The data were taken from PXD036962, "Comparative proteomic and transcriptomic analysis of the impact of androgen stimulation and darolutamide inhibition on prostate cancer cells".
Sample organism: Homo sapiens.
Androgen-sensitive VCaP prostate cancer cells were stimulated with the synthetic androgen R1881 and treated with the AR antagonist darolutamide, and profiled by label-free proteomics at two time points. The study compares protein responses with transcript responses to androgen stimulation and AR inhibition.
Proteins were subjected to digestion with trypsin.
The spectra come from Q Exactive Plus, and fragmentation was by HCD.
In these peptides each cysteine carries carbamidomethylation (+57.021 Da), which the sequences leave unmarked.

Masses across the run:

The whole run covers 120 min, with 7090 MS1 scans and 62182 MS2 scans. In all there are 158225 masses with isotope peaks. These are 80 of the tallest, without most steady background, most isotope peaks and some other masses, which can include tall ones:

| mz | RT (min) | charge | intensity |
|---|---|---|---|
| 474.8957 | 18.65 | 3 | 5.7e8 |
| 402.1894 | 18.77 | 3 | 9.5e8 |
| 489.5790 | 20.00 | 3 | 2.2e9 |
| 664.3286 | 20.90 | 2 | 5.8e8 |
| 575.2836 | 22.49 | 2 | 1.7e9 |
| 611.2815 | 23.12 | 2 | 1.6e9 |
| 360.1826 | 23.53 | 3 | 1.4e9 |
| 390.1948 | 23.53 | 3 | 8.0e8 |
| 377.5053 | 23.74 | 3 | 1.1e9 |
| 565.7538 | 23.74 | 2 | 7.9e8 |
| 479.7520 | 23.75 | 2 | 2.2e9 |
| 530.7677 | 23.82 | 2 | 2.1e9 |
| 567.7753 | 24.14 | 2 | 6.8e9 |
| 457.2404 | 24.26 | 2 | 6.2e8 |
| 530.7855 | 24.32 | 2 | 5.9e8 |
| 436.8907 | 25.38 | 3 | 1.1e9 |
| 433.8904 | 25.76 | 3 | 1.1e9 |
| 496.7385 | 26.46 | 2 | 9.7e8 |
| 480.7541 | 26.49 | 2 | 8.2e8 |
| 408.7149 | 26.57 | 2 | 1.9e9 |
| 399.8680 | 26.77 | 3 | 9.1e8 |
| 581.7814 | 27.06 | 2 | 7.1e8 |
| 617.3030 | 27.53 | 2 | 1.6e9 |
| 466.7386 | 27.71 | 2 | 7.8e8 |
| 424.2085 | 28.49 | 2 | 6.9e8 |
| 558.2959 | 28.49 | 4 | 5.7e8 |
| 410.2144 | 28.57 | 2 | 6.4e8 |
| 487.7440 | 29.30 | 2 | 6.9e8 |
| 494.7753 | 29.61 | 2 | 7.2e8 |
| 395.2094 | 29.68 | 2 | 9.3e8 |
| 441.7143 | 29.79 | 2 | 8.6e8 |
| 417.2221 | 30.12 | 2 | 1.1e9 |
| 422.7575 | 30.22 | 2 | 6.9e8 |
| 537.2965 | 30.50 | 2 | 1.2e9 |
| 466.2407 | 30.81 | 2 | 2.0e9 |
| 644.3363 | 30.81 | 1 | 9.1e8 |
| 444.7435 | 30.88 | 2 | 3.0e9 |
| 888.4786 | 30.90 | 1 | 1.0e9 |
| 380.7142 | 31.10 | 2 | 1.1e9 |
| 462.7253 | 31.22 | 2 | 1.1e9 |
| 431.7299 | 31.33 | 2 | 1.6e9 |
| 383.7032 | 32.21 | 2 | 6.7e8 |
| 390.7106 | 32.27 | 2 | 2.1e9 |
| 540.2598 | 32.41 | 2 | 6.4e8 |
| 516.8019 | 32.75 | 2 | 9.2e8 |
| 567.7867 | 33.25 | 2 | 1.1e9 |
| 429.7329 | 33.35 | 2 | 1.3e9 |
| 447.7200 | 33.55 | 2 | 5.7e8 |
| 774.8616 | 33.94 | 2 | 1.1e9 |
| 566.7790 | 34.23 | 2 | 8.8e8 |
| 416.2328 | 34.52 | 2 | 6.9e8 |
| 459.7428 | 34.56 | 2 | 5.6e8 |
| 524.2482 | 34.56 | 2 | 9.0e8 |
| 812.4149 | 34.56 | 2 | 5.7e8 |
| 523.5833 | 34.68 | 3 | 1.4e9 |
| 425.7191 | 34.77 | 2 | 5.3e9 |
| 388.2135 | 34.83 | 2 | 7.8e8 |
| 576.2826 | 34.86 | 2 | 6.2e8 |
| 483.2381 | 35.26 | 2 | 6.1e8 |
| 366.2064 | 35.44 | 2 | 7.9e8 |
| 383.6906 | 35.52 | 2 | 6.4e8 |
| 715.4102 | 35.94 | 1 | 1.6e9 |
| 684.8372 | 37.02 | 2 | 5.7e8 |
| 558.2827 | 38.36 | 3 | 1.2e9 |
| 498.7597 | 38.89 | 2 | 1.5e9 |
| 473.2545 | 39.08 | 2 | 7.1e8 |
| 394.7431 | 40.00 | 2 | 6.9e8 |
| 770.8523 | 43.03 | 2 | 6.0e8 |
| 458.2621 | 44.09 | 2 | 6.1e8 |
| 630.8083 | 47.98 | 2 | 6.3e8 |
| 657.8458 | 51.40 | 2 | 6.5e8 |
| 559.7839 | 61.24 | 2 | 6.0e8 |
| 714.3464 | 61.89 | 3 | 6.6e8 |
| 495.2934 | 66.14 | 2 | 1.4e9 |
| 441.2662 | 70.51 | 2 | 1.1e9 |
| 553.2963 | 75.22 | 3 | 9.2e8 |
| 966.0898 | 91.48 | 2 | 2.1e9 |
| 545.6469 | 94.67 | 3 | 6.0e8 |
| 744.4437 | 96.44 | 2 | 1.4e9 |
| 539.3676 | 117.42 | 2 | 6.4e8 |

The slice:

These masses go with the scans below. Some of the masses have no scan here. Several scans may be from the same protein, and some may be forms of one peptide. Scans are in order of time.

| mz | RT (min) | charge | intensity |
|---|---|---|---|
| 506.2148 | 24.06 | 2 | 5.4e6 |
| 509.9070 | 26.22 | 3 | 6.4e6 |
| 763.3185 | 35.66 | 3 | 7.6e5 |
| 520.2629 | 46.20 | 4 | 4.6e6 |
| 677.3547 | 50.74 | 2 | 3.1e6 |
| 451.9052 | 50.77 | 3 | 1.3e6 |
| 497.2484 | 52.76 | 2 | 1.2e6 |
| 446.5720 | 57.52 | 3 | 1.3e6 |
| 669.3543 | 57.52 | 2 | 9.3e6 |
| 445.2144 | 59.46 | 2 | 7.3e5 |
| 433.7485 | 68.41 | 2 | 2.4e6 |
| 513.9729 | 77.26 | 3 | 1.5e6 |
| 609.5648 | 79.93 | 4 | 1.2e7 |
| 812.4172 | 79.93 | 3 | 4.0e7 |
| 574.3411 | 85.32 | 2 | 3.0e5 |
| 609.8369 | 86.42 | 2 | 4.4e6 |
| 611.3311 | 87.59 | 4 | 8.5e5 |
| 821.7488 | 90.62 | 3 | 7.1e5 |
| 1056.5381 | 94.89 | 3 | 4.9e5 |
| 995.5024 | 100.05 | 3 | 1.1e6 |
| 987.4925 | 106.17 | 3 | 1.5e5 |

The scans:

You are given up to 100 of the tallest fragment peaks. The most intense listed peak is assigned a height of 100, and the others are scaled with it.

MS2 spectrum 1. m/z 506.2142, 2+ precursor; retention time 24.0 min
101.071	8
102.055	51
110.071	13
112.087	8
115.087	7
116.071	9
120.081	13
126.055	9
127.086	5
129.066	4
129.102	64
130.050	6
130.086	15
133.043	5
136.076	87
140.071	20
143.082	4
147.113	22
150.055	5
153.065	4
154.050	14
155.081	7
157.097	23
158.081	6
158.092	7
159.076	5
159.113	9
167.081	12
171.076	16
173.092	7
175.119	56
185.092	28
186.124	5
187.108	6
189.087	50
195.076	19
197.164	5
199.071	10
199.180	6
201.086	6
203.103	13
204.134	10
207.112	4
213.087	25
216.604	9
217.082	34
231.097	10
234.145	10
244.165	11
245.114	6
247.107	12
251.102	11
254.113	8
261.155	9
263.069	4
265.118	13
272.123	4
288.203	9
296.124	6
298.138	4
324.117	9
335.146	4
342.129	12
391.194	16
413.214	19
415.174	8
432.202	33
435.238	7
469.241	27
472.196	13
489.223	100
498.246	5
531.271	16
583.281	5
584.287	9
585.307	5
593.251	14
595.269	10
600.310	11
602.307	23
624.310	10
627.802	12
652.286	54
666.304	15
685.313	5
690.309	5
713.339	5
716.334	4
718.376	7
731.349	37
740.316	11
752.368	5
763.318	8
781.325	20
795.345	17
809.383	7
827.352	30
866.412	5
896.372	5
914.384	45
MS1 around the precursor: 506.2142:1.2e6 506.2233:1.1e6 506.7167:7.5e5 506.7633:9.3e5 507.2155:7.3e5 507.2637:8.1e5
Peak labels: {"175.119": "y(1) +R", "335.146": "y(2) +C", "432.202": "y(3) +P", "489.223": "y(4) +G", "245.114": "y(4)++", "652.286": "y(5) +Y", "781.325": "y(6) +E", "231.097": "b(2) +ET", "158.092": "y(1)-NH3", "415.174": "y(3)-NH3", "472.196": "y(4)-NH3", "763.318": "y(6)-H2O", "213.087": "b(2)-H2O", "342.129": "b(3)-H2O", "102.055": "a(1)", "203.103": "a(2)", "112.087": "R-NH3 immonium", "133.043": "C(cam) immonium", "136.076": "Y immonium"}
Likeliest peptide: ETEYGPCR
Est. probability: 0.99

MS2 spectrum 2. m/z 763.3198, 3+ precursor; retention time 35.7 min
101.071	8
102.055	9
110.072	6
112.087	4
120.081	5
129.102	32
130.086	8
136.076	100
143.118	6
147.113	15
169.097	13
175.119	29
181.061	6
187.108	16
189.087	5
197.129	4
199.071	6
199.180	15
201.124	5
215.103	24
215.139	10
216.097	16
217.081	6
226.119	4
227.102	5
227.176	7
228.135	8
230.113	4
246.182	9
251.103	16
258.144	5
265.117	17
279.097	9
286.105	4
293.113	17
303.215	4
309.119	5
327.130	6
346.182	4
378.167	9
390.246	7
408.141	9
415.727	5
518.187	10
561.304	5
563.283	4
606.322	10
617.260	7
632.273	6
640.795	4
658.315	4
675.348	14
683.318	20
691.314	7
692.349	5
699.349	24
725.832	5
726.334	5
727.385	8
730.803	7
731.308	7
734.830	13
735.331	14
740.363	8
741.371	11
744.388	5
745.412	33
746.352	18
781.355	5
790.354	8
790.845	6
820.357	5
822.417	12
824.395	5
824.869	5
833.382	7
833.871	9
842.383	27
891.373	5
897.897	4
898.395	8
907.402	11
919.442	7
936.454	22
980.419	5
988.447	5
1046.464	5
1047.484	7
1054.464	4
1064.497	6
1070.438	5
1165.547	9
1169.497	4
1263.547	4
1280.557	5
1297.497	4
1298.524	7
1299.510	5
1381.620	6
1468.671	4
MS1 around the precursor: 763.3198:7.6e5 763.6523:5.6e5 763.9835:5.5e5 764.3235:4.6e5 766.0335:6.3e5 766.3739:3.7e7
Peak labels: {"175.119": "y(1) +R", "303.215": "y(2) +K", "390.246": "y(3) +S", "606.322": "y(5) +SE", "1263.547": "y(10)", "632.273": "y(10)++", "891.373": "y(15)++", "215.103": "b(2) +VD", "378.167": "b(3) +Y", "675.348": "y(6)-H3PO4", "822.417": "y(7)-H3PO4", "936.454": "y(8)-H3PO4", "640.795": "y(11)-H3PO4++", "731.308": "y(12)-H2O++", "1468.671": "y(13)-H3PO4", "842.383": "y(15)-H3PO4++", "187.108": "a(2)", "408.141": "int DYE", "101.071": "Q immonium", "102.055": "E immonium", "112.087": "R-NH3 immonium", "120.081": "F immonium", "136.076": "Y immonium"}
Likeliest peptide: VDYESQSTDTQNFS(ph)SESKR
Est. probability: 0.95

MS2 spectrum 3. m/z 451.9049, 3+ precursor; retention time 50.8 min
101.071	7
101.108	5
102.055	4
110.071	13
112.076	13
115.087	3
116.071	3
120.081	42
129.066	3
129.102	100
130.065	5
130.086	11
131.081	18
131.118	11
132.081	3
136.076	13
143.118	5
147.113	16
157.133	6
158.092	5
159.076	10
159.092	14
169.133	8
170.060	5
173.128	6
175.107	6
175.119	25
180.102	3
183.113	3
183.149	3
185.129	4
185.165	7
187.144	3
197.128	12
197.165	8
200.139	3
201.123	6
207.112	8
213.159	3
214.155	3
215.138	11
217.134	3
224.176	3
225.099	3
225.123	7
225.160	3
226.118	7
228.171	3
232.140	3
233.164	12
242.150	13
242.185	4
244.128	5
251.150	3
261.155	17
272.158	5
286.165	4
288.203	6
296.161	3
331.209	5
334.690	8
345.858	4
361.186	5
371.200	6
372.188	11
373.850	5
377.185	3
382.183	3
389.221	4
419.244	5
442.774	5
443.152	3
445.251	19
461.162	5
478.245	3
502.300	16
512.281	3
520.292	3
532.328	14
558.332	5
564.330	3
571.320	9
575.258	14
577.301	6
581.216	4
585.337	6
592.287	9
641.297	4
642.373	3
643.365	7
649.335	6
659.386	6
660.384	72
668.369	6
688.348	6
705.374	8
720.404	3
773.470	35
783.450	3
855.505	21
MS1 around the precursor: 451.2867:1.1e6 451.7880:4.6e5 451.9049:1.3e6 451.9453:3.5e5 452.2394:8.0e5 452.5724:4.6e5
Peak labels: {"147.113": "y(1) +K", "261.155": "y(2) +N", "131.081": "y(2)++", "502.300": "y(4) +IQ", "649.335": "y(5) +M(ox)", "158.092": "b(2)++ +KW", "478.245": "b(3) +Y", "592.287": "b(4) +N", "705.374": "b(5) +L", "129.102": "y(1)-H2O", "130.086": "y(1)-NH3", "244.128": "y(2)-NH3", "372.188": "y(3)-NH3", "585.337": "y(5)-CH4SO", "575.258": "b(4)-NH3", "688.348": "b(5)-NH3", "101.108": "a(1)", "101.071": "Q immonium", "136.076": "Y immonium", "159.092": "W immonium"}
Likeliest peptide: KWYNLM(ox)IQNK
Est. probability: 0.99
Another precursor seems to contribute: SALVKPVTINVGR (3+, m/z 451.95): b(2) 159.076, y(1) 175.119, y(2) 232.140, b(3) 272.158, y(3) 331.209, y(4) 445.251, y(5) 558.332, y(6) 659.386, y(8) 855.505

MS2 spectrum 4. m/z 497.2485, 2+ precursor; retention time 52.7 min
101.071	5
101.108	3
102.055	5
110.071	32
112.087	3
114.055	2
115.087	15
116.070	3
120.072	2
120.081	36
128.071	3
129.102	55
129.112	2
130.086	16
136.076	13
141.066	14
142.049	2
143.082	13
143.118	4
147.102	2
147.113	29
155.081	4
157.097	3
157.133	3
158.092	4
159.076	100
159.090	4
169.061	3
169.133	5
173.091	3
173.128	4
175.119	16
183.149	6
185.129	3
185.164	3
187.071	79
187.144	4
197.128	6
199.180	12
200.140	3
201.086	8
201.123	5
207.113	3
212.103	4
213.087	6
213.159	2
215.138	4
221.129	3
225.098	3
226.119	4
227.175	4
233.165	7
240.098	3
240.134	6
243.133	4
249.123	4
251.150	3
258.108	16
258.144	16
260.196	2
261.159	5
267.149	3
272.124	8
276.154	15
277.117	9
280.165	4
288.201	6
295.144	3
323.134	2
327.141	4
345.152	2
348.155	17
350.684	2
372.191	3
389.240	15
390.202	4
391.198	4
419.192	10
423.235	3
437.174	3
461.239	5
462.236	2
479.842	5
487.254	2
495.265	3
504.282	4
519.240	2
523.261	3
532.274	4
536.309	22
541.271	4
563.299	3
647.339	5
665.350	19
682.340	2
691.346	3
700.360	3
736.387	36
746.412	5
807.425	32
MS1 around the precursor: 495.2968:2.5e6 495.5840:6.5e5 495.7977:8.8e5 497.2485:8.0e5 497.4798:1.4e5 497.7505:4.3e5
Peak labels: {"147.113": "y(1) +K", "276.154": "y(2) +E", "389.240": "y(3) +L", "536.309": "y(4) +F", "665.350": "y(5) +E", "736.387": "y(6) +A", "807.425": "y(7) +A", "187.071": "b(2) +DA", "258.108": "b(3) +A", "129.102": "y(1)-H2O", "130.086": "y(1)-NH3", "258.144": "y(2)-H2O", "647.339": "y(5)-H2O", "169.061": "b(2)-H2O", "240.098": "b(3)-H2O", "159.076": "a(2)", "115.087": "int AA-CO", "143.082": "int AA", "173.091": "int AE-CO", "201.086": "int AE", "215.138": "int LE-CO", "233.165": "int FL-CO", "243.133": "int LE", "249.123": "int EF-CO", "261.159": "int FL", "272.124": "int AAE", "277.117": "int EF", "348.155": "int AEF", "372.191": "int EFL-H2O", "390.202": "int EFL", "419.192": "int AAEF", "461.239": "int AEFL", "101.108": "K immonium", "102.055": "E immonium", "120.081": "F immonium"}
Likeliest peptide: DAAAEFLEK
Est. probability: 0.99

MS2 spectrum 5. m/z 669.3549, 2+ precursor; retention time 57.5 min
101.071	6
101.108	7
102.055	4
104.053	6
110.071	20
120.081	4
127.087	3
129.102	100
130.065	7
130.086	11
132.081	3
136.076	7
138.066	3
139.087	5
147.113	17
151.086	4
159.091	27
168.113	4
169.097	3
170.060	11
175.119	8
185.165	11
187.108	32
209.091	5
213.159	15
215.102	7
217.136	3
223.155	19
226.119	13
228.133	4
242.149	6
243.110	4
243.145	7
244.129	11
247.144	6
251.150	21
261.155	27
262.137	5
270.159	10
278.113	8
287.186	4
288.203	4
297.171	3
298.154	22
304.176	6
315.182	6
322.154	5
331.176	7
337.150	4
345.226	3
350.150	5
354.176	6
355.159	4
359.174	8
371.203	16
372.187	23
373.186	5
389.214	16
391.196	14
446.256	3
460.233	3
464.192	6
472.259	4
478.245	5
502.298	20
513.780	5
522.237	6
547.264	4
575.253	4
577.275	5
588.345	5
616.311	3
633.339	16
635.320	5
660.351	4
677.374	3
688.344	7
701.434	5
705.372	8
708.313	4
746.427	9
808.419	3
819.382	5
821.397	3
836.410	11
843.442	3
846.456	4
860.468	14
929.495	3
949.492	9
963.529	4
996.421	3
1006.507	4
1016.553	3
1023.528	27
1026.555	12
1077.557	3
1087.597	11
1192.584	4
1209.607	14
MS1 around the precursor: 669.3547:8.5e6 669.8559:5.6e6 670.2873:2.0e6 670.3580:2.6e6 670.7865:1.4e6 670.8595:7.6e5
Against scan 3, the neutral mass is about 16.00 Da lighter. Recurring here: scan 3's b(3), b(5), y(1), y(2) and y(4). Shifted by that mass: that scan's y(5) to 633.339.
Peak labels: {"147.113": "y(1) +K", "261.155": "y(2) +N", "389.214": "y(3) +Q", "502.298": "y(4) +I", "633.339": "y(5) +M", "746.427": "y(6) +L", "860.468": "y(7) +N", "1023.528": "y(8) +Y", "1209.607": "y(9) +W", "315.182": "b(2) +KW", "478.245": "b(3) +Y", "705.372": "b(5) +NL", "836.410": "b(6) +M", "949.492": "b(7) +I", "1077.557": "b(8) +Q", "129.102": "y(1)-H2O", "130.086": "y(1)-NH3", "243.145": "y(2)-H2O", "244.129": "y(2)-NH3", "371.203": "y(3)-H2O", "372.187": "y(3)-NH3", "616.311": "y(5)-NH3", "843.442": "y(7)-NH3", "1006.507": "y(8)-NH3", "1192.584": "y(9)-NH3", "297.171": "b(2)-H2O", "298.154": "b(2)-NH3", "460.233": "b(3)-H2O", "575.253": "b(4)-NH3", "688.344": "b(5)-NH3", "819.382": "b(6)-NH3", "101.108": "a(1)", "287.186": "a(2)", "677.374": "a(5)", "808.419": "a(6)", "660.351": "precursor-H2O++", "359.174": "int NLM", "391.196": "int YNL", "464.192": "int WYN", "472.259": "int NLMI", "522.237": "int YNLM", "577.275": "int WYNL", "101.071": "Q immonium", "104.053": "M immonium", "136.076": "Y immonium", "159.091": "W immonium"}
Likeliest peptide: KWYNLMIQNK
Est. probability: 0.99

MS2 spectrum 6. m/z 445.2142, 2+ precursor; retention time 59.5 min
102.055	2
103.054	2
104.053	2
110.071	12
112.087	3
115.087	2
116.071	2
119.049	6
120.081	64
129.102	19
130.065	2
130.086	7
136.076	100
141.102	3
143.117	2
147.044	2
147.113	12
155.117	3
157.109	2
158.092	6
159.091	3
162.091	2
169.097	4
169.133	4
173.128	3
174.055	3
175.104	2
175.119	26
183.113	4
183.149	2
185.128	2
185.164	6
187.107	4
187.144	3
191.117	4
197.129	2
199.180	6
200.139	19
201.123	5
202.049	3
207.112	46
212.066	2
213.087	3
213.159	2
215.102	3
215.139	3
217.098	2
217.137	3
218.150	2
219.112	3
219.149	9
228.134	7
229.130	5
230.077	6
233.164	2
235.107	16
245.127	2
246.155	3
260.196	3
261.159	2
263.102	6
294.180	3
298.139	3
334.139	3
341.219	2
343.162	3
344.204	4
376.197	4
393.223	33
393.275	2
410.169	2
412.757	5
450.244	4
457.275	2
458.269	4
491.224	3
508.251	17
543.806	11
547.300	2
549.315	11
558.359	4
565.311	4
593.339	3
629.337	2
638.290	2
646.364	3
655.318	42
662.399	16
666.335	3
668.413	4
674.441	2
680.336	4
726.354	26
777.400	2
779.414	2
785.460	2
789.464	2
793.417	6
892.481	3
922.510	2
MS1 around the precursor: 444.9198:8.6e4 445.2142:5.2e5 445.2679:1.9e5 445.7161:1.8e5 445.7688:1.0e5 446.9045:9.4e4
Peak labels: {"175.119": "y(1) +R", "246.155": "y(2) +A", "393.223": "y(3) +F", "508.251": "y(4) +D", "655.318": "y(5) +F", "726.354": "y(6) +A", "235.107": "b(2) +YA", "157.109": "y(1)-H2O", "158.092": "y(1)-NH3", "229.130": "y(2)-NH3", "376.197": "y(3)-NH3", "491.224": "y(4)-NH3", "638.290": "y(5)-NH3", "217.098": "b(2)-H2O", "207.112": "a(2)", "191.117": "int AF-CO", "219.112": "int AF", "263.102": "int FD", "334.139": "int AFD", "410.169": "int FDF", "112.087": "R-NH3 immonium", "120.081": "F immonium", "136.076": "Y immonium"}
Likeliest peptide: YAFDFAR
Est. probability: 0.99

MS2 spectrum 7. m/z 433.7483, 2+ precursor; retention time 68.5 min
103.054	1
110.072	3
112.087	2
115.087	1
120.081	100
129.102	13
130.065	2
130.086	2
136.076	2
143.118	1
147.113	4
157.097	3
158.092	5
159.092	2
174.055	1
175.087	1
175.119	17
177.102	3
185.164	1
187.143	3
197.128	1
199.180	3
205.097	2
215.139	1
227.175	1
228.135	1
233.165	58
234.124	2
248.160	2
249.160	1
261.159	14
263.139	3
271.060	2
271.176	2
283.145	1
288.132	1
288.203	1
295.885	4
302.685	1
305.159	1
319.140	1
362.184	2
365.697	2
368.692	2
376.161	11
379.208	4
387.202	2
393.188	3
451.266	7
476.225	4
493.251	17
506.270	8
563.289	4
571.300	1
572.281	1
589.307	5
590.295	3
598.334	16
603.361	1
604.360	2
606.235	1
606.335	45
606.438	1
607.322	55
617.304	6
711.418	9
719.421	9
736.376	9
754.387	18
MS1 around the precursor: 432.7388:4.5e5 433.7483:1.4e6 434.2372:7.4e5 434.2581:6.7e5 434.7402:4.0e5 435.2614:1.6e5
Peak labels: {"175.119": "y(1) +R", "379.208": "y(3) +GF", "493.251": "y(4) +N", "606.335": "y(5) +L", "719.421": "y(6) +L", "261.159": "b(2) +FL", "158.092": "y(1)-NH3", "305.159": "y(2)-NH3", "362.184": "y(3)-NH3", "476.225": "y(4)-NH3", "589.307": "y(5)-NH3", "233.165": "a(2)", "177.102": "int GF-CO", "199.180": "int LL-CO", "205.097": "int GF", "227.175": "int LL", "228.135": "int LN", "319.140": "int NGF", "112.087": "R-NH3 immonium", "120.081": "F immonium"}
Likeliest peptide: FLLNGFR
Est. probability: 0.99

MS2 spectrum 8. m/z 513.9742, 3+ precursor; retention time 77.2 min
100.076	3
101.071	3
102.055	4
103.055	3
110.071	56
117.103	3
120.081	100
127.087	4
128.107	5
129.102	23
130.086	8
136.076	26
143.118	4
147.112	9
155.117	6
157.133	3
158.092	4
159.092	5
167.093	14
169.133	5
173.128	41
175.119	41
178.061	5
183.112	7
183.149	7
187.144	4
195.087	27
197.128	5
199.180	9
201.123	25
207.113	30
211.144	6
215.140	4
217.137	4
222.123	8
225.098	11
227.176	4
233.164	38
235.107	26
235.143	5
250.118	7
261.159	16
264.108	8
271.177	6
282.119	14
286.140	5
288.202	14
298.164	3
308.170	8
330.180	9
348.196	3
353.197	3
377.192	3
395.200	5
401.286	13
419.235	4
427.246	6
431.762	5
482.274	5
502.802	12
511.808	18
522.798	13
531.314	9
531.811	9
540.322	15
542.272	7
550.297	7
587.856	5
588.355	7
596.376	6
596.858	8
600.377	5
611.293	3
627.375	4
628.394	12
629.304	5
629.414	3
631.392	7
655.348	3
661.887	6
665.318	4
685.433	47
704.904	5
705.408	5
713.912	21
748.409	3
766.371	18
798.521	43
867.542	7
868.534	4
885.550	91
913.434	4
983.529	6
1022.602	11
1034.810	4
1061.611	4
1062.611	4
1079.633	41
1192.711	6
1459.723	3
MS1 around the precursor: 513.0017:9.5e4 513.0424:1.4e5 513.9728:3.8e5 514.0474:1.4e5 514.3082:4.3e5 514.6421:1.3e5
Peak labels: {"175.119": "y(1) +R", "288.202": "y(2) +I", "401.286": "y(3) +I", "685.433": "y(6) +GNL", "798.521": "y(7) +L", "885.550": "y(8) +S", "1022.602": "y(9) +H", "511.808": "y(9)++", "1079.633": "y(10) +G", "540.322": "y(10)++", "1192.711": "y(11) +I", "596.858": "y(11)++", "713.912": "y(13)++ +SF", "201.123": "b(2) +IS", "348.196": "b(3) +F", "655.348": "b(6) +IGH", "158.092": "y(1)-NH3", "271.177": "y(2)-NH3", "867.542": "y(8)-H2O", "868.534": "y(8)-NH3", "502.802": "y(9)-H2O++", "1061.611": "y(10)-H2O", "1062.611": "y(10)-NH3", "531.314": "y(10)-H2O++", "531.811": "y(10)-NH3++", "587.856": "y(11)-H2O++", "588.355": "y(11)-NH3++", "661.887": "y(12)-NH3++", "704.904": "y(13)-H2O++", "705.408": "y(13)-NH3++", "183.112": "b(2)-H2O", "330.180": "b(3)-H2O", "419.235": "b(8)-H2O++", "173.128": "a(2)", "167.093": "int GH-CO", "195.087": "int GH", "199.180": "int LI-CO", "207.113": "int SF-CO", "225.098": "int HS", "227.176": "int LI", "233.164": "int FI-CO", "235.107": "int SF", "261.159": "int FI", "264.108": "int GHS-H2O", "282.119": "int GHS", "308.170": "int IGH", "395.200": "int IGHS", "110.071": "H immonium", "120.081": "F immonium"}
Likeliest peptide: ISFIGHSLGNLIIR
Est. probability: 0.90
Also possible: ISFIGHSLGNIIIR, probability 0.10

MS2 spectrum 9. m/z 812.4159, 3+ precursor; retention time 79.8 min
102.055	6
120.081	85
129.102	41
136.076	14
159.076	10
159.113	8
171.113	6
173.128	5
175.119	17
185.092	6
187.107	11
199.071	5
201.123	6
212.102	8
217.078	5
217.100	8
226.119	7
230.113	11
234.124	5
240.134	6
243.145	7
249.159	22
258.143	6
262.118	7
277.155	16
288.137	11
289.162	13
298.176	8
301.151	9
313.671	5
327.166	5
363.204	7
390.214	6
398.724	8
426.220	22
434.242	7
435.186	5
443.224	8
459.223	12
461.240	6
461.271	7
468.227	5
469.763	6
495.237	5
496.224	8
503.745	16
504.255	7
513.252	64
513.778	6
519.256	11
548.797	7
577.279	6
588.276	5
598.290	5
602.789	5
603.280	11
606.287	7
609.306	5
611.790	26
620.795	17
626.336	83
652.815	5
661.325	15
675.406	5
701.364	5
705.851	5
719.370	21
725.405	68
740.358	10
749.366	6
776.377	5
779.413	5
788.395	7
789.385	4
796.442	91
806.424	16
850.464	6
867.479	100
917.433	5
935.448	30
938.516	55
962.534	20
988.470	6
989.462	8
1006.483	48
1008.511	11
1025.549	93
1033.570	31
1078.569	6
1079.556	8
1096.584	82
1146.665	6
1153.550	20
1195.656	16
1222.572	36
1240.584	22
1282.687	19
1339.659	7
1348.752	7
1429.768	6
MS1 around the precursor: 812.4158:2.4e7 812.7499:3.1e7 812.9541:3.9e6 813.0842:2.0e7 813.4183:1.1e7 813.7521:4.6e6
Peak labels: {"175.119": "y(1) +R", "289.162": "y(2) +N", "426.220": "y(3) +H", "513.252": "y(4) +S", "626.336": "y(5) +L", "313.671": "y(5)++", "725.405": "y(6) +V", "363.204": "y(6)++", "796.442": "y(7) +A", "398.724": "y(7)++", "867.479": "y(8) +A", "434.242": "y(8)++", "938.516": "y(9) +A", "469.763": "y(9)++", "1025.549": "y(10) +S", "1096.584": "y(11) +A", "548.797": "y(11)++", "1195.656": "y(12) +V", "1282.687": "y(13) +S", "243.145": "b(2) +KN", "390.214": "b(3) +F", "519.256": "b(4) +E", "606.287": "b(5) +S", "719.370": "b(6) +L", "935.448": "b(8) +SE", "468.227": "b(8)++", "1006.483": "b(9) +A", "503.745": "b(9)++", "1153.550": "b(10) +F", "577.279": "b(10)++", "1240.584": "b(11) +S", "620.795": "b(11)++", "1339.659": "b(12) +V", "705.851": "b(13)++ +A", "749.366": "b(14)++ +S", "495.237": "y(4)-H2O", "496.224": "y(4)-NH3", "609.306": "y(5)-NH3", "779.413": "y(7)-NH3", "1078.569": "y(11)-H2O", "1079.556": "y(11)-NH3", "226.119": "b(2)-NH3", "588.276": "b(5)-H2O", "701.364": "b(6)-H2O", "788.395": "b(7)-H2O", "917.433": "b(8)-H2O", "459.223": "b(8)-H2O++", "988.470": "b(9)-H2O", "989.462": "b(9)-NH3", "1222.572": "b(11)-H2O", "611.790": "b(11)-H2O++", "661.325": "b(12)-H2O++", "740.358": "b(14)-H2O++", "776.377": "b(15)-NH3++", "159.076": "int AS", "159.113": "int SV-CO", "171.113": "int VA", "173.128": "int SL-CO", "187.107": "int SV", "201.123": "int SL", "212.102": "int ASA-H2O", "230.113": "int ASA", "234.124": "int NF-CO", "240.134": "int SVA-H2O", "258.143": "int SVA", "262.118": "int NF", "301.151": "int ASAA", "435.186": "int SEAF", "102.055": "E immonium", "120.081": "F immonium"}
Likeliest peptide: KNFESLSEAFSVASAAAVLSHNR
Est. probability: 0.99

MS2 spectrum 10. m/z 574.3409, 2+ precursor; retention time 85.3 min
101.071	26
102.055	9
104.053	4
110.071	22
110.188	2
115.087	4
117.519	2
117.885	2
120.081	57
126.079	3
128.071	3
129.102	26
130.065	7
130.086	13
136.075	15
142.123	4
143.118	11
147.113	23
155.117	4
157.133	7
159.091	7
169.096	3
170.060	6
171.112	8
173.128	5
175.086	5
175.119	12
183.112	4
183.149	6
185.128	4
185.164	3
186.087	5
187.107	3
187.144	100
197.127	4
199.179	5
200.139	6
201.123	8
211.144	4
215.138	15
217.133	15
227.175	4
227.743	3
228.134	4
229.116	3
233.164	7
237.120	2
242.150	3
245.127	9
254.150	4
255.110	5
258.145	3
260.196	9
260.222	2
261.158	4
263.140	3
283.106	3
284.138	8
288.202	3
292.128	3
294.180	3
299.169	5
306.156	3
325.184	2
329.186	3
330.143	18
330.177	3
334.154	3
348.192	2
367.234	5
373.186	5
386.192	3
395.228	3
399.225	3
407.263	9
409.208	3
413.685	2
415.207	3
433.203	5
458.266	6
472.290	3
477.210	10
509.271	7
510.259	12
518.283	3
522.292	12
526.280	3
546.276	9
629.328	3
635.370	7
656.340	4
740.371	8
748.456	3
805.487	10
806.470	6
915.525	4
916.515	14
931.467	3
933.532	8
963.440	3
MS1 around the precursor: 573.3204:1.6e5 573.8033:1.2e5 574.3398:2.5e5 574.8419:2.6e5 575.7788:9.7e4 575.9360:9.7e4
Peak labels: {"147.113": "y(1) +K", "260.196": "y(2) +I", "407.263": "y(3) +F", "522.292": "y(4) +D", "635.370": "y(5) +I", "748.456": "y(6) +L", "805.487": "y(7) +G", "933.532": "y(8) +Q", "215.138": "b(2) +TI", "129.102": "y(1)-H2O", "130.086": "y(1)-NH3", "915.525": "y(8)-H2O", "916.515": "y(8)-NH3", "458.266": "y(8)-H2O++", "197.127": "b(2)-H2O", "325.184": "b(3)-H2O", "187.144": "a(2)", "299.169": "int IQG", "399.225": "int GLID", "101.071": "Q immonium", "120.081": "F immonium"}
Likeliest peptide: TIQGLIDFIK
Est. probability: 0.99

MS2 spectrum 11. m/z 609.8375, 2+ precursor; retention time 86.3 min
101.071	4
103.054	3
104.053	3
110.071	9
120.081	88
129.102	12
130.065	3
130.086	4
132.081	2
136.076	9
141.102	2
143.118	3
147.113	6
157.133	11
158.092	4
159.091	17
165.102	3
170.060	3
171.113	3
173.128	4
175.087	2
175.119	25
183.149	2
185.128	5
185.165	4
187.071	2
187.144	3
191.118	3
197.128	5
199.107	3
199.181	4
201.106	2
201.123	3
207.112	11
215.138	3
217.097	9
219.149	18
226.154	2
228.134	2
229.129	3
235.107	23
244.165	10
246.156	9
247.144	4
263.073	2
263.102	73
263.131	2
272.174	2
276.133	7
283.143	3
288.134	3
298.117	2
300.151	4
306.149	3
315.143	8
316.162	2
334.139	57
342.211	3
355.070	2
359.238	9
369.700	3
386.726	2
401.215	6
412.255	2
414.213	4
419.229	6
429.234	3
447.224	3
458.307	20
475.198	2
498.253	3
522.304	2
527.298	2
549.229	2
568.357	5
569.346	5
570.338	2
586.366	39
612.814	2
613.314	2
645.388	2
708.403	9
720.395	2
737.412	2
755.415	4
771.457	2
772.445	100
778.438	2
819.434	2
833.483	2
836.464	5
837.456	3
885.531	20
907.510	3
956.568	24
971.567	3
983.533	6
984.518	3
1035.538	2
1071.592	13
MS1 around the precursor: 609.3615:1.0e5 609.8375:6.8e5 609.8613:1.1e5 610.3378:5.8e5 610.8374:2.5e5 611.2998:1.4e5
Peak labels: {"175.119": "y(1) +R", "246.156": "y(2) +A", "359.238": "y(3) +L", "458.307": "y(4) +V", "586.366": "y(5) +Q", "772.445": "y(6) +W", "386.726": "y(6)++", "885.531": "y(7) +L", "956.568": "y(8) +A", "1071.592": "y(9) +D", "263.102": "b(2) +FD", "334.139": "b(3) +A", "447.224": "b(4) +L", "158.092": "y(1)-NH3", "229.129": "y(2)-NH3", "342.211": "y(3)-NH3", "569.346": "y(5)-NH3", "755.415": "y(6)-NH3", "527.298": "y(9)-H2O++", "235.107": "a(2)", "419.229": "a(4)", "157.133": "int AL-CO", "185.128": "int AL", "187.071": "int DA", "228.134": "int QV", "315.143": "int WQ", "412.255": "int QVLA", "414.213": "int WQV", "101.071": "Q immonium", "120.081": "F immonium", "159.091": "W immonium"}
Likeliest peptide: FDALWQVLAR
Est. probability: 0.99

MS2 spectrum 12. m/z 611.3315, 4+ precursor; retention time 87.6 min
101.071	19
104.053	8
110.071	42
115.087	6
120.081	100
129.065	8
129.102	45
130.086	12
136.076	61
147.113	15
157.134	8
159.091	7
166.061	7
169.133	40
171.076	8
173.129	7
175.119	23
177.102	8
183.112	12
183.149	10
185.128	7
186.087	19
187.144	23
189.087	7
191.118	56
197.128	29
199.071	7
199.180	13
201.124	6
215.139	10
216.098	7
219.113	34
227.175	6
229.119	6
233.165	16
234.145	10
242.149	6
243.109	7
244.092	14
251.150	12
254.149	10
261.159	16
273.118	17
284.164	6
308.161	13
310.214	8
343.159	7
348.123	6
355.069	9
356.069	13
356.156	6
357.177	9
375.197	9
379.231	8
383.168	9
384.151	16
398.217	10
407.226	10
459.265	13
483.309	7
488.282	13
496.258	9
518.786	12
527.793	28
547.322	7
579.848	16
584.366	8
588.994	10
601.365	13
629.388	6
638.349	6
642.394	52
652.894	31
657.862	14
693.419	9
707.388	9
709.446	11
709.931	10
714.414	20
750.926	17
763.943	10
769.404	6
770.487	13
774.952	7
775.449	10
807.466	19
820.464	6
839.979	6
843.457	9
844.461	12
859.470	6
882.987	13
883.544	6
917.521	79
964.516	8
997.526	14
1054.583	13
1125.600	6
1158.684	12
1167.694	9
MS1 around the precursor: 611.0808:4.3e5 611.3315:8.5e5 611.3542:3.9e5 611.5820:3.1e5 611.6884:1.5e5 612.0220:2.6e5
Peak labels: {"147.113": "y(1) +K", "234.145": "y(2) +S", "584.366": "y(10)++", "652.894": "y(11)++ +H", "709.446": "y(12)++ +I", "774.952": "y(13)++ +M", "882.987": "y(15)++ +SE", "588.994": "y(15)+++", "964.516": "y(16)++ +Y", "216.098": "b(2) +QS", "273.118": "b(3) +G", "129.102": "y(1)-H2O", "130.086": "y(1)-NH3", "199.071": "b(2)-NH3", "383.168": "b(4)-H2O", "384.151": "b(4)-NH3", "496.258": "b(5)-H2O", "101.071": "a(1)", "310.214": "int PVL", "348.123": "int SEM", "104.053": "M immonium", "110.071": "H immonium", "136.076": "Y immonium", "775.449": "y(13)++ isotope"}
Likeliest peptide: QSGQIYSEMIHNLLRPVLQSK via the M+1 peak
Est. probability: 0.99

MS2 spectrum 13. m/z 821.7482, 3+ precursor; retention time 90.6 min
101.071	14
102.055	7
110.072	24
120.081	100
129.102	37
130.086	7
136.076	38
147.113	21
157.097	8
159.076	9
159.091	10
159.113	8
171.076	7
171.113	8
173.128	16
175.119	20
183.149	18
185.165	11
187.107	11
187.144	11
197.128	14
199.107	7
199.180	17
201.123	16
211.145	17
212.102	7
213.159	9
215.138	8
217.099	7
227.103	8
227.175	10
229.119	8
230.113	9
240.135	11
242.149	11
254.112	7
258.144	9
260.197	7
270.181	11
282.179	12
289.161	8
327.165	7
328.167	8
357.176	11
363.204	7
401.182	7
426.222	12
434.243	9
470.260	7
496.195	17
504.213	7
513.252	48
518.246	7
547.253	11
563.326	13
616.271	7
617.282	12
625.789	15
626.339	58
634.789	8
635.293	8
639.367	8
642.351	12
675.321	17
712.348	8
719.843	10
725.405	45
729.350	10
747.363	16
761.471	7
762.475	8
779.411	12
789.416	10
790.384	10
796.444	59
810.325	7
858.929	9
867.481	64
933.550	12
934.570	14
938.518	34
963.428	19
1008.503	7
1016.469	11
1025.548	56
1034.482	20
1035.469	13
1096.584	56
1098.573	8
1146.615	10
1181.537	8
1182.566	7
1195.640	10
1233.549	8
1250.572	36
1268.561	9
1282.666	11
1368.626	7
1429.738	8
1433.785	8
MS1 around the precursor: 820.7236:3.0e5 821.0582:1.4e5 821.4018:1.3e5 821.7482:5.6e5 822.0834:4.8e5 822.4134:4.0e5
Against scan 9, this peptide measures about 28.00 Da heavier. Shared peaks include scan 9's y(7), y(8), y(8)++, y(9), y(10), y(11), y(12) and y(13). Moved by the same mass: scan 9's b(4) to 547.253, b(6) to 747.363, b(8) to 963.428, b(9) to 1034.482, b(10) to 1181.537.
Peak labels: {"175.119": "y(1) +R", "289.161": "y(2) +N", "426.222": "y(3) +H", "513.252": "y(4) +S", "626.339": "y(5) +L", "725.405": "y(6) +V", "363.204": "y(6)++", "796.444": "y(7) +A", "867.481": "y(8) +A", "434.243": "y(8)++", "938.518": "y(9) +A", "1025.548": "y(10) +S", "1096.584": "y(11) +A", "1195.640": "y(12) +V", "1282.666": "y(13) +S", "1429.738": "y(14) +F", "858.929": "y(17)++ +SEA", "157.097": "b(1) +(fo)-K", "136.076": "b(2)++ +N", "547.253": "b(4) +FE", "747.363": "b(6) +SL", "963.428": "b(8) +SE", "1034.482": "b(9) +A", "1181.537": "b(10) +F", "1268.561": "b(11) +S", "634.789": "b(11)++", "719.843": "b(13)++ +VA", "779.411": "y(7)-NH3", "1008.503": "y(10)-NH3", "254.112": "b(2)-NH3", "401.182": "b(3)-NH3", "616.271": "b(5)-H2O", "729.350": "b(6)-H2O", "1016.469": "b(9)-H2O", "1250.572": "b(11)-H2O", "625.789": "b(11)-H2O++", "675.321": "b(12)-H2O++", "129.102": "a(1)", "159.076": "int AS", "159.113": "int SV-CO", "171.113": "int VA", "173.128": "int SL-CO", "185.165": "int VL-CO", "187.107": "int SV", "201.123": "int SL", "212.102": "int ASA-H2O", "213.159": "int VL", "230.113": "int ASA", "240.135": "int SVA-H2O", "242.149": "int AAV", "258.144": "int SVA", "102.055": "E immonium", "110.072": "H immonium", "120.081": "F immonium", "635.293": "b(11)++ isotope"}
Likeliest peptide: (fo)-KNFESLSEAFSVASAAAVLSHNR
Est. probability: 0.70
Also possible: something unlisted, probability 0.30

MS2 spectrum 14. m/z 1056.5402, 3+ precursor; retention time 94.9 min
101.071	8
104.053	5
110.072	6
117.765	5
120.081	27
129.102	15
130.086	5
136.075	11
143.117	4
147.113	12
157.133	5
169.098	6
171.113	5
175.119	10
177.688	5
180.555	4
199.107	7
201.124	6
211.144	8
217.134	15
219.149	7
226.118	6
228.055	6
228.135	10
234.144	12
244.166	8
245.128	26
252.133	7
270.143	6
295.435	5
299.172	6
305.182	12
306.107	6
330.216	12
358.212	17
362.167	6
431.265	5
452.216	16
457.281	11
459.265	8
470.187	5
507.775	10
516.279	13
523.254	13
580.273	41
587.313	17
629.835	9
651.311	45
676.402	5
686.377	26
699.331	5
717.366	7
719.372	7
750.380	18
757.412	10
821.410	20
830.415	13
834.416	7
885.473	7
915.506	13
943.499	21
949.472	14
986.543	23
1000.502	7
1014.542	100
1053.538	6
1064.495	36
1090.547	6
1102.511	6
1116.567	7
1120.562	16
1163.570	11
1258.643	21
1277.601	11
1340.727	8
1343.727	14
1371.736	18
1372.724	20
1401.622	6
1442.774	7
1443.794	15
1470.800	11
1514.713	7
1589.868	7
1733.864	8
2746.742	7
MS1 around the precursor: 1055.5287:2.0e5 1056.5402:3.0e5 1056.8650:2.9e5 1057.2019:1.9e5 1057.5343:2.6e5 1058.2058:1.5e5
Peak labels: {"147.113": "y(1) +K", "234.144": "y(2) +S", "305.182": "y(3) +A", "452.216": "y(4) +M(ox)", "523.254": "y(5) +A", "580.273": "y(6) +G", "651.311": "y(7) +A", "750.380": "y(8) +V", "821.410": "y(9) +A", "949.472": "y(10) +Q", "1064.495": "y(11) +D", "1163.570": "y(12) +V", "1277.601": "y(13) +N", "830.415": "b(8)", "943.499": "b(9) +L", "1014.542": "b(10) +A", "507.775": "b(10)++", "1258.643": "b(12) +PF", "629.835": "b(12)++", "1371.736": "b(13) +I", "686.377": "b(13)++", "1470.800": "b(14) +V", "129.102": "y(1)-H2O", "130.086": "y(1)-NH3", "516.279": "y(6)-CH4SO", "587.313": "y(7)-CH4SO", "885.473": "y(10)-CH4SO", "1000.502": "y(11)-CH4SO", "120.081": "b(2)-NH3++", "915.506": "a(9)", "986.543": "a(10)", "143.117": "int LG-CO", "169.098": "int AP", "171.113": "int LG", "217.134": "int PF-CO", "228.135": "int LGG", "245.128": "int PF", "299.172": "int QAV", "358.212": "int PFI", "362.167": "int VFD", "457.281": "int PFIV", "719.372": "int PFIVFD", "101.071": "Q immonium", "104.053": "M immonium"}
Likeliest peptide: RVSMELGGLAPFIVFDSANVDQAVAGAM(ox)ASK
Est. probability: 0.99

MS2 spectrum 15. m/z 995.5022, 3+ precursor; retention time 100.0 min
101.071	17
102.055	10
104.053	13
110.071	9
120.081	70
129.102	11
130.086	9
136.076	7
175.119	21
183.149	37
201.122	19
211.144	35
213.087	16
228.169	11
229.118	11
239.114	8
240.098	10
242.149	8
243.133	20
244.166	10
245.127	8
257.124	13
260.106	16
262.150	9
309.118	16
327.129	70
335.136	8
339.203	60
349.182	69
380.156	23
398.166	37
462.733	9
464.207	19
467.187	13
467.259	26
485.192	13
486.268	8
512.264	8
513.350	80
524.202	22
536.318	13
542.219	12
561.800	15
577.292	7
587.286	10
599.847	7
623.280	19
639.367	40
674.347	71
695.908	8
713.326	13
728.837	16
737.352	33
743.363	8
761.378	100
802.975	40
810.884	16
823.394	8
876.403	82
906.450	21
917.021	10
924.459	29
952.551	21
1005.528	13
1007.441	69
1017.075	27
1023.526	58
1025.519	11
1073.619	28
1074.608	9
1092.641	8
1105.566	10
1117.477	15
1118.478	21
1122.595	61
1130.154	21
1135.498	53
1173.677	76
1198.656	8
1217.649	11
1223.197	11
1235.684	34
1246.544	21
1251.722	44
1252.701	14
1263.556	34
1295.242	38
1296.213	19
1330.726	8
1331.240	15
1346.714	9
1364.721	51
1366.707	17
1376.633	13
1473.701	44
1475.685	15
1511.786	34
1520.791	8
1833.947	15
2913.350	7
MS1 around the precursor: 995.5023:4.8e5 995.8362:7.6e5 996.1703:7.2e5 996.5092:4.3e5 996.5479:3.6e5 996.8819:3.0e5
Peak labels: {"175.119": "y(1) +R", "262.150": "y(2) +S", "349.182": "y(3) +S", "464.207": "y(4) +D", "577.292": "y(5) +L", "674.347": "y(6) +P", "761.378": "y(7) +S", "876.403": "y(8) +D", "1007.441": "y(9) +M", "1135.498": "y(10) +Q", "1263.556": "y(11) +Q", "1376.633": "y(12) +L", "1473.701": "y(13) +P", "737.352": "y(13)++", "810.884": "y(14)++ +F", "229.118": "b(2) +EV", "587.286": "b(5) +MQV", "924.459": "b(8) +LSH", "462.733": "b(8)++", "1023.526": "b(9) +V", "512.264": "b(9)++", "1122.595": "b(10) +V", "561.800": "b(10)++", "1235.684": "b(11) +L", "1364.721": "b(12) +E", "1511.786": "b(13) +F", "245.127": "y(2)-NH3", "743.363": "y(7)-H2O", "1117.477": "y(10)-H2O", "1118.478": "y(10)-NH3", "1246.544": "y(11)-NH3", "623.280": "y(11)-H2O++", "728.837": "y(13)-NH3++", "906.450": "b(8)-H2O", "1005.528": "b(9)-H2O", "1105.566": "b(10)-NH3", "1346.714": "b(12)-H2O", "102.055": "a(1)", "201.122": "a(2)", "183.149": "int PL-CO", "211.144": "int PL", "242.149": "int LQ", "243.133": "int LE", "257.124": "int QQ", "260.106": "int MQ", "339.203": "int PLQ", "467.259": "int PLQQ", "486.268": "int FPLQ", "713.326": "int PLQQMD", "101.071": "Q immonium", "104.053": "M immonium", "110.071": "H immonium", "120.081": "F immonium"}
Likeliest peptide: EVMQVLSHVVLEFPLQQMDSPLDSSR
Est. probability: 0.99

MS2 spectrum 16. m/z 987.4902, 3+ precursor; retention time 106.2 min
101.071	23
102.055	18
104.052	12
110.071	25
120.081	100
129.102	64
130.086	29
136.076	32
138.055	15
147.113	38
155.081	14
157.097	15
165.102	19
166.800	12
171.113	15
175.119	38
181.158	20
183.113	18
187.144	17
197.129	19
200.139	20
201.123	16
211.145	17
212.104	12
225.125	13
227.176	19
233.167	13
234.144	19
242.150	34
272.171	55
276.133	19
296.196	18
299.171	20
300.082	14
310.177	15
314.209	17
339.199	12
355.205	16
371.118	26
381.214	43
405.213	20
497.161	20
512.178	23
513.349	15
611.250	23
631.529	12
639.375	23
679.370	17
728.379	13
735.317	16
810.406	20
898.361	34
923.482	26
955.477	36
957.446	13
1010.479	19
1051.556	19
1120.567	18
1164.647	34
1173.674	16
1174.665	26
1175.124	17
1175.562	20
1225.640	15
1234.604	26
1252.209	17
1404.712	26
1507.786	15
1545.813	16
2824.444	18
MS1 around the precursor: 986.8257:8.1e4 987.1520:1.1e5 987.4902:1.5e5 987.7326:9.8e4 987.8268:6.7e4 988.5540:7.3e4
Peak labels: {"147.113": "y(1) +K", "234.144": "y(2) +S", "381.214": "y(3) +F", "679.370": "y(6) +NAI", "810.406": "y(7) +M", "1051.556": "y(9) +QL", "1164.647": "y(10) +I", "1507.786": "y(13) +DQ(deam)V", "1175.124": "y(21)++", "955.477": "b(17)++", "129.102": "y(1)-H2O", "130.086": "y(1)-NH3", "197.129": "b(2)-CH4SO", "1010.479": "b(18)-H2O++", "299.171": "int NAI", "101.071": "Q immonium", "102.055": "E immonium", "104.052": "M immonium", "110.071": "H immonium", "120.081": "F immonium"}
Likeliest peptide: LM(ox)DHVGTEPSIKEDQ(deam)VIQLMNAIFSK
Est. probability: 0.80
Also possible: something unlisted, probability 0.20

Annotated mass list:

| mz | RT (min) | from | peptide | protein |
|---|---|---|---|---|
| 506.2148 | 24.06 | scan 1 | ETEYGPCR | IGFBP3 |
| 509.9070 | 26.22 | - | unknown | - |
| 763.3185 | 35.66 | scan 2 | VDYESQSTDTQNFS(ph)SESKR | IGFBP3 |
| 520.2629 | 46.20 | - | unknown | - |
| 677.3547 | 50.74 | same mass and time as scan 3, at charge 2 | KWYNLM(ox)IQNK | ALDH5A1 |
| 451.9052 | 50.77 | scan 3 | KWYNLM(ox)IQNK | ALDH5A1 |
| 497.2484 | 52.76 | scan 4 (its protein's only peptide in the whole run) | DAAAEFLEK | KLHL25 (rests on one peptide) |
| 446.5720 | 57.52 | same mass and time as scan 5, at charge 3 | KWYNLMIQNK | ALDH5A1 |
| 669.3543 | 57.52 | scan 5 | KWYNLMIQNK | ALDH5A1 |
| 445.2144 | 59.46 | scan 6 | YAFDFAR | DCUN1D5 (or a close relative) |
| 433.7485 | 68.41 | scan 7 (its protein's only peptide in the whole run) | FLLNGFR | RAF1 (rests on one peptide) |
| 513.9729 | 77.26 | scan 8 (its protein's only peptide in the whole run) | ISFIGHSLGNLIIR | FAM135A (or a close relative) (rests on one peptide) |
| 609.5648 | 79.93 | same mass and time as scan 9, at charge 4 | KNFESLSEAFSVASAAAVLSHNR | RPN2 |
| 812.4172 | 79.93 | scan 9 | KNFESLSEAFSVASAAAVLSHNR | RPN2 |
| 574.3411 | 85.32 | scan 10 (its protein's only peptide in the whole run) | TIQGLIDFIK | ATG12 (rests on one peptide) |
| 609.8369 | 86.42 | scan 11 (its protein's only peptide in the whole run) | FDALWQVLAR | TRIM14 (rests on one peptide) |
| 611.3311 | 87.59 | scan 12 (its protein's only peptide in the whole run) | QSGQIYSEMIHNLLRPVLQSK via the M+1 peak | FAM135A (rests on one peptide) |
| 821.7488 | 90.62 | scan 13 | (fo)-KNFESLSEAFSVASAAAVLSHNR (uncertain) | RPN2, if the peptide is right |
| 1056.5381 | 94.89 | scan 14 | RVSMELGGLAPFIVFDSANVDQAVAGAM(ox)ASK | ALDH5A1 |
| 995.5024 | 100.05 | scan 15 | EVMQVLSHVVLEFPLQQMDSPLDSSR | EIF2B5 |
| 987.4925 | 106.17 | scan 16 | LM(ox)DHVGTEPSIKEDQ(deam)VIQLMNAIFSK (uncertain) | RPN2, if the peptide is right |

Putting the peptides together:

- Scans 1 and 2: 2 peptides of Insulin-like growth factor-binding protein 3 (IGFBP3, P17936). These scans cover residues 188-214 of its 291 residues.
- Scans 3, 5 and 14: 2 peptides of Succinate-semialdehyde dehydrogenase, mitochondrial (ALDH5A1, P51649). These scans cover residues 126-135 and 302-332 of its 535 residues.
- Scans 8 and 12: 2 peptides of Protein FAM135A (FAM135A, Q9P2D6). These scans cover residues 1321-1334 and 1446-1466 of its 1515 residues. 1 of the peptides could also come from a close relative.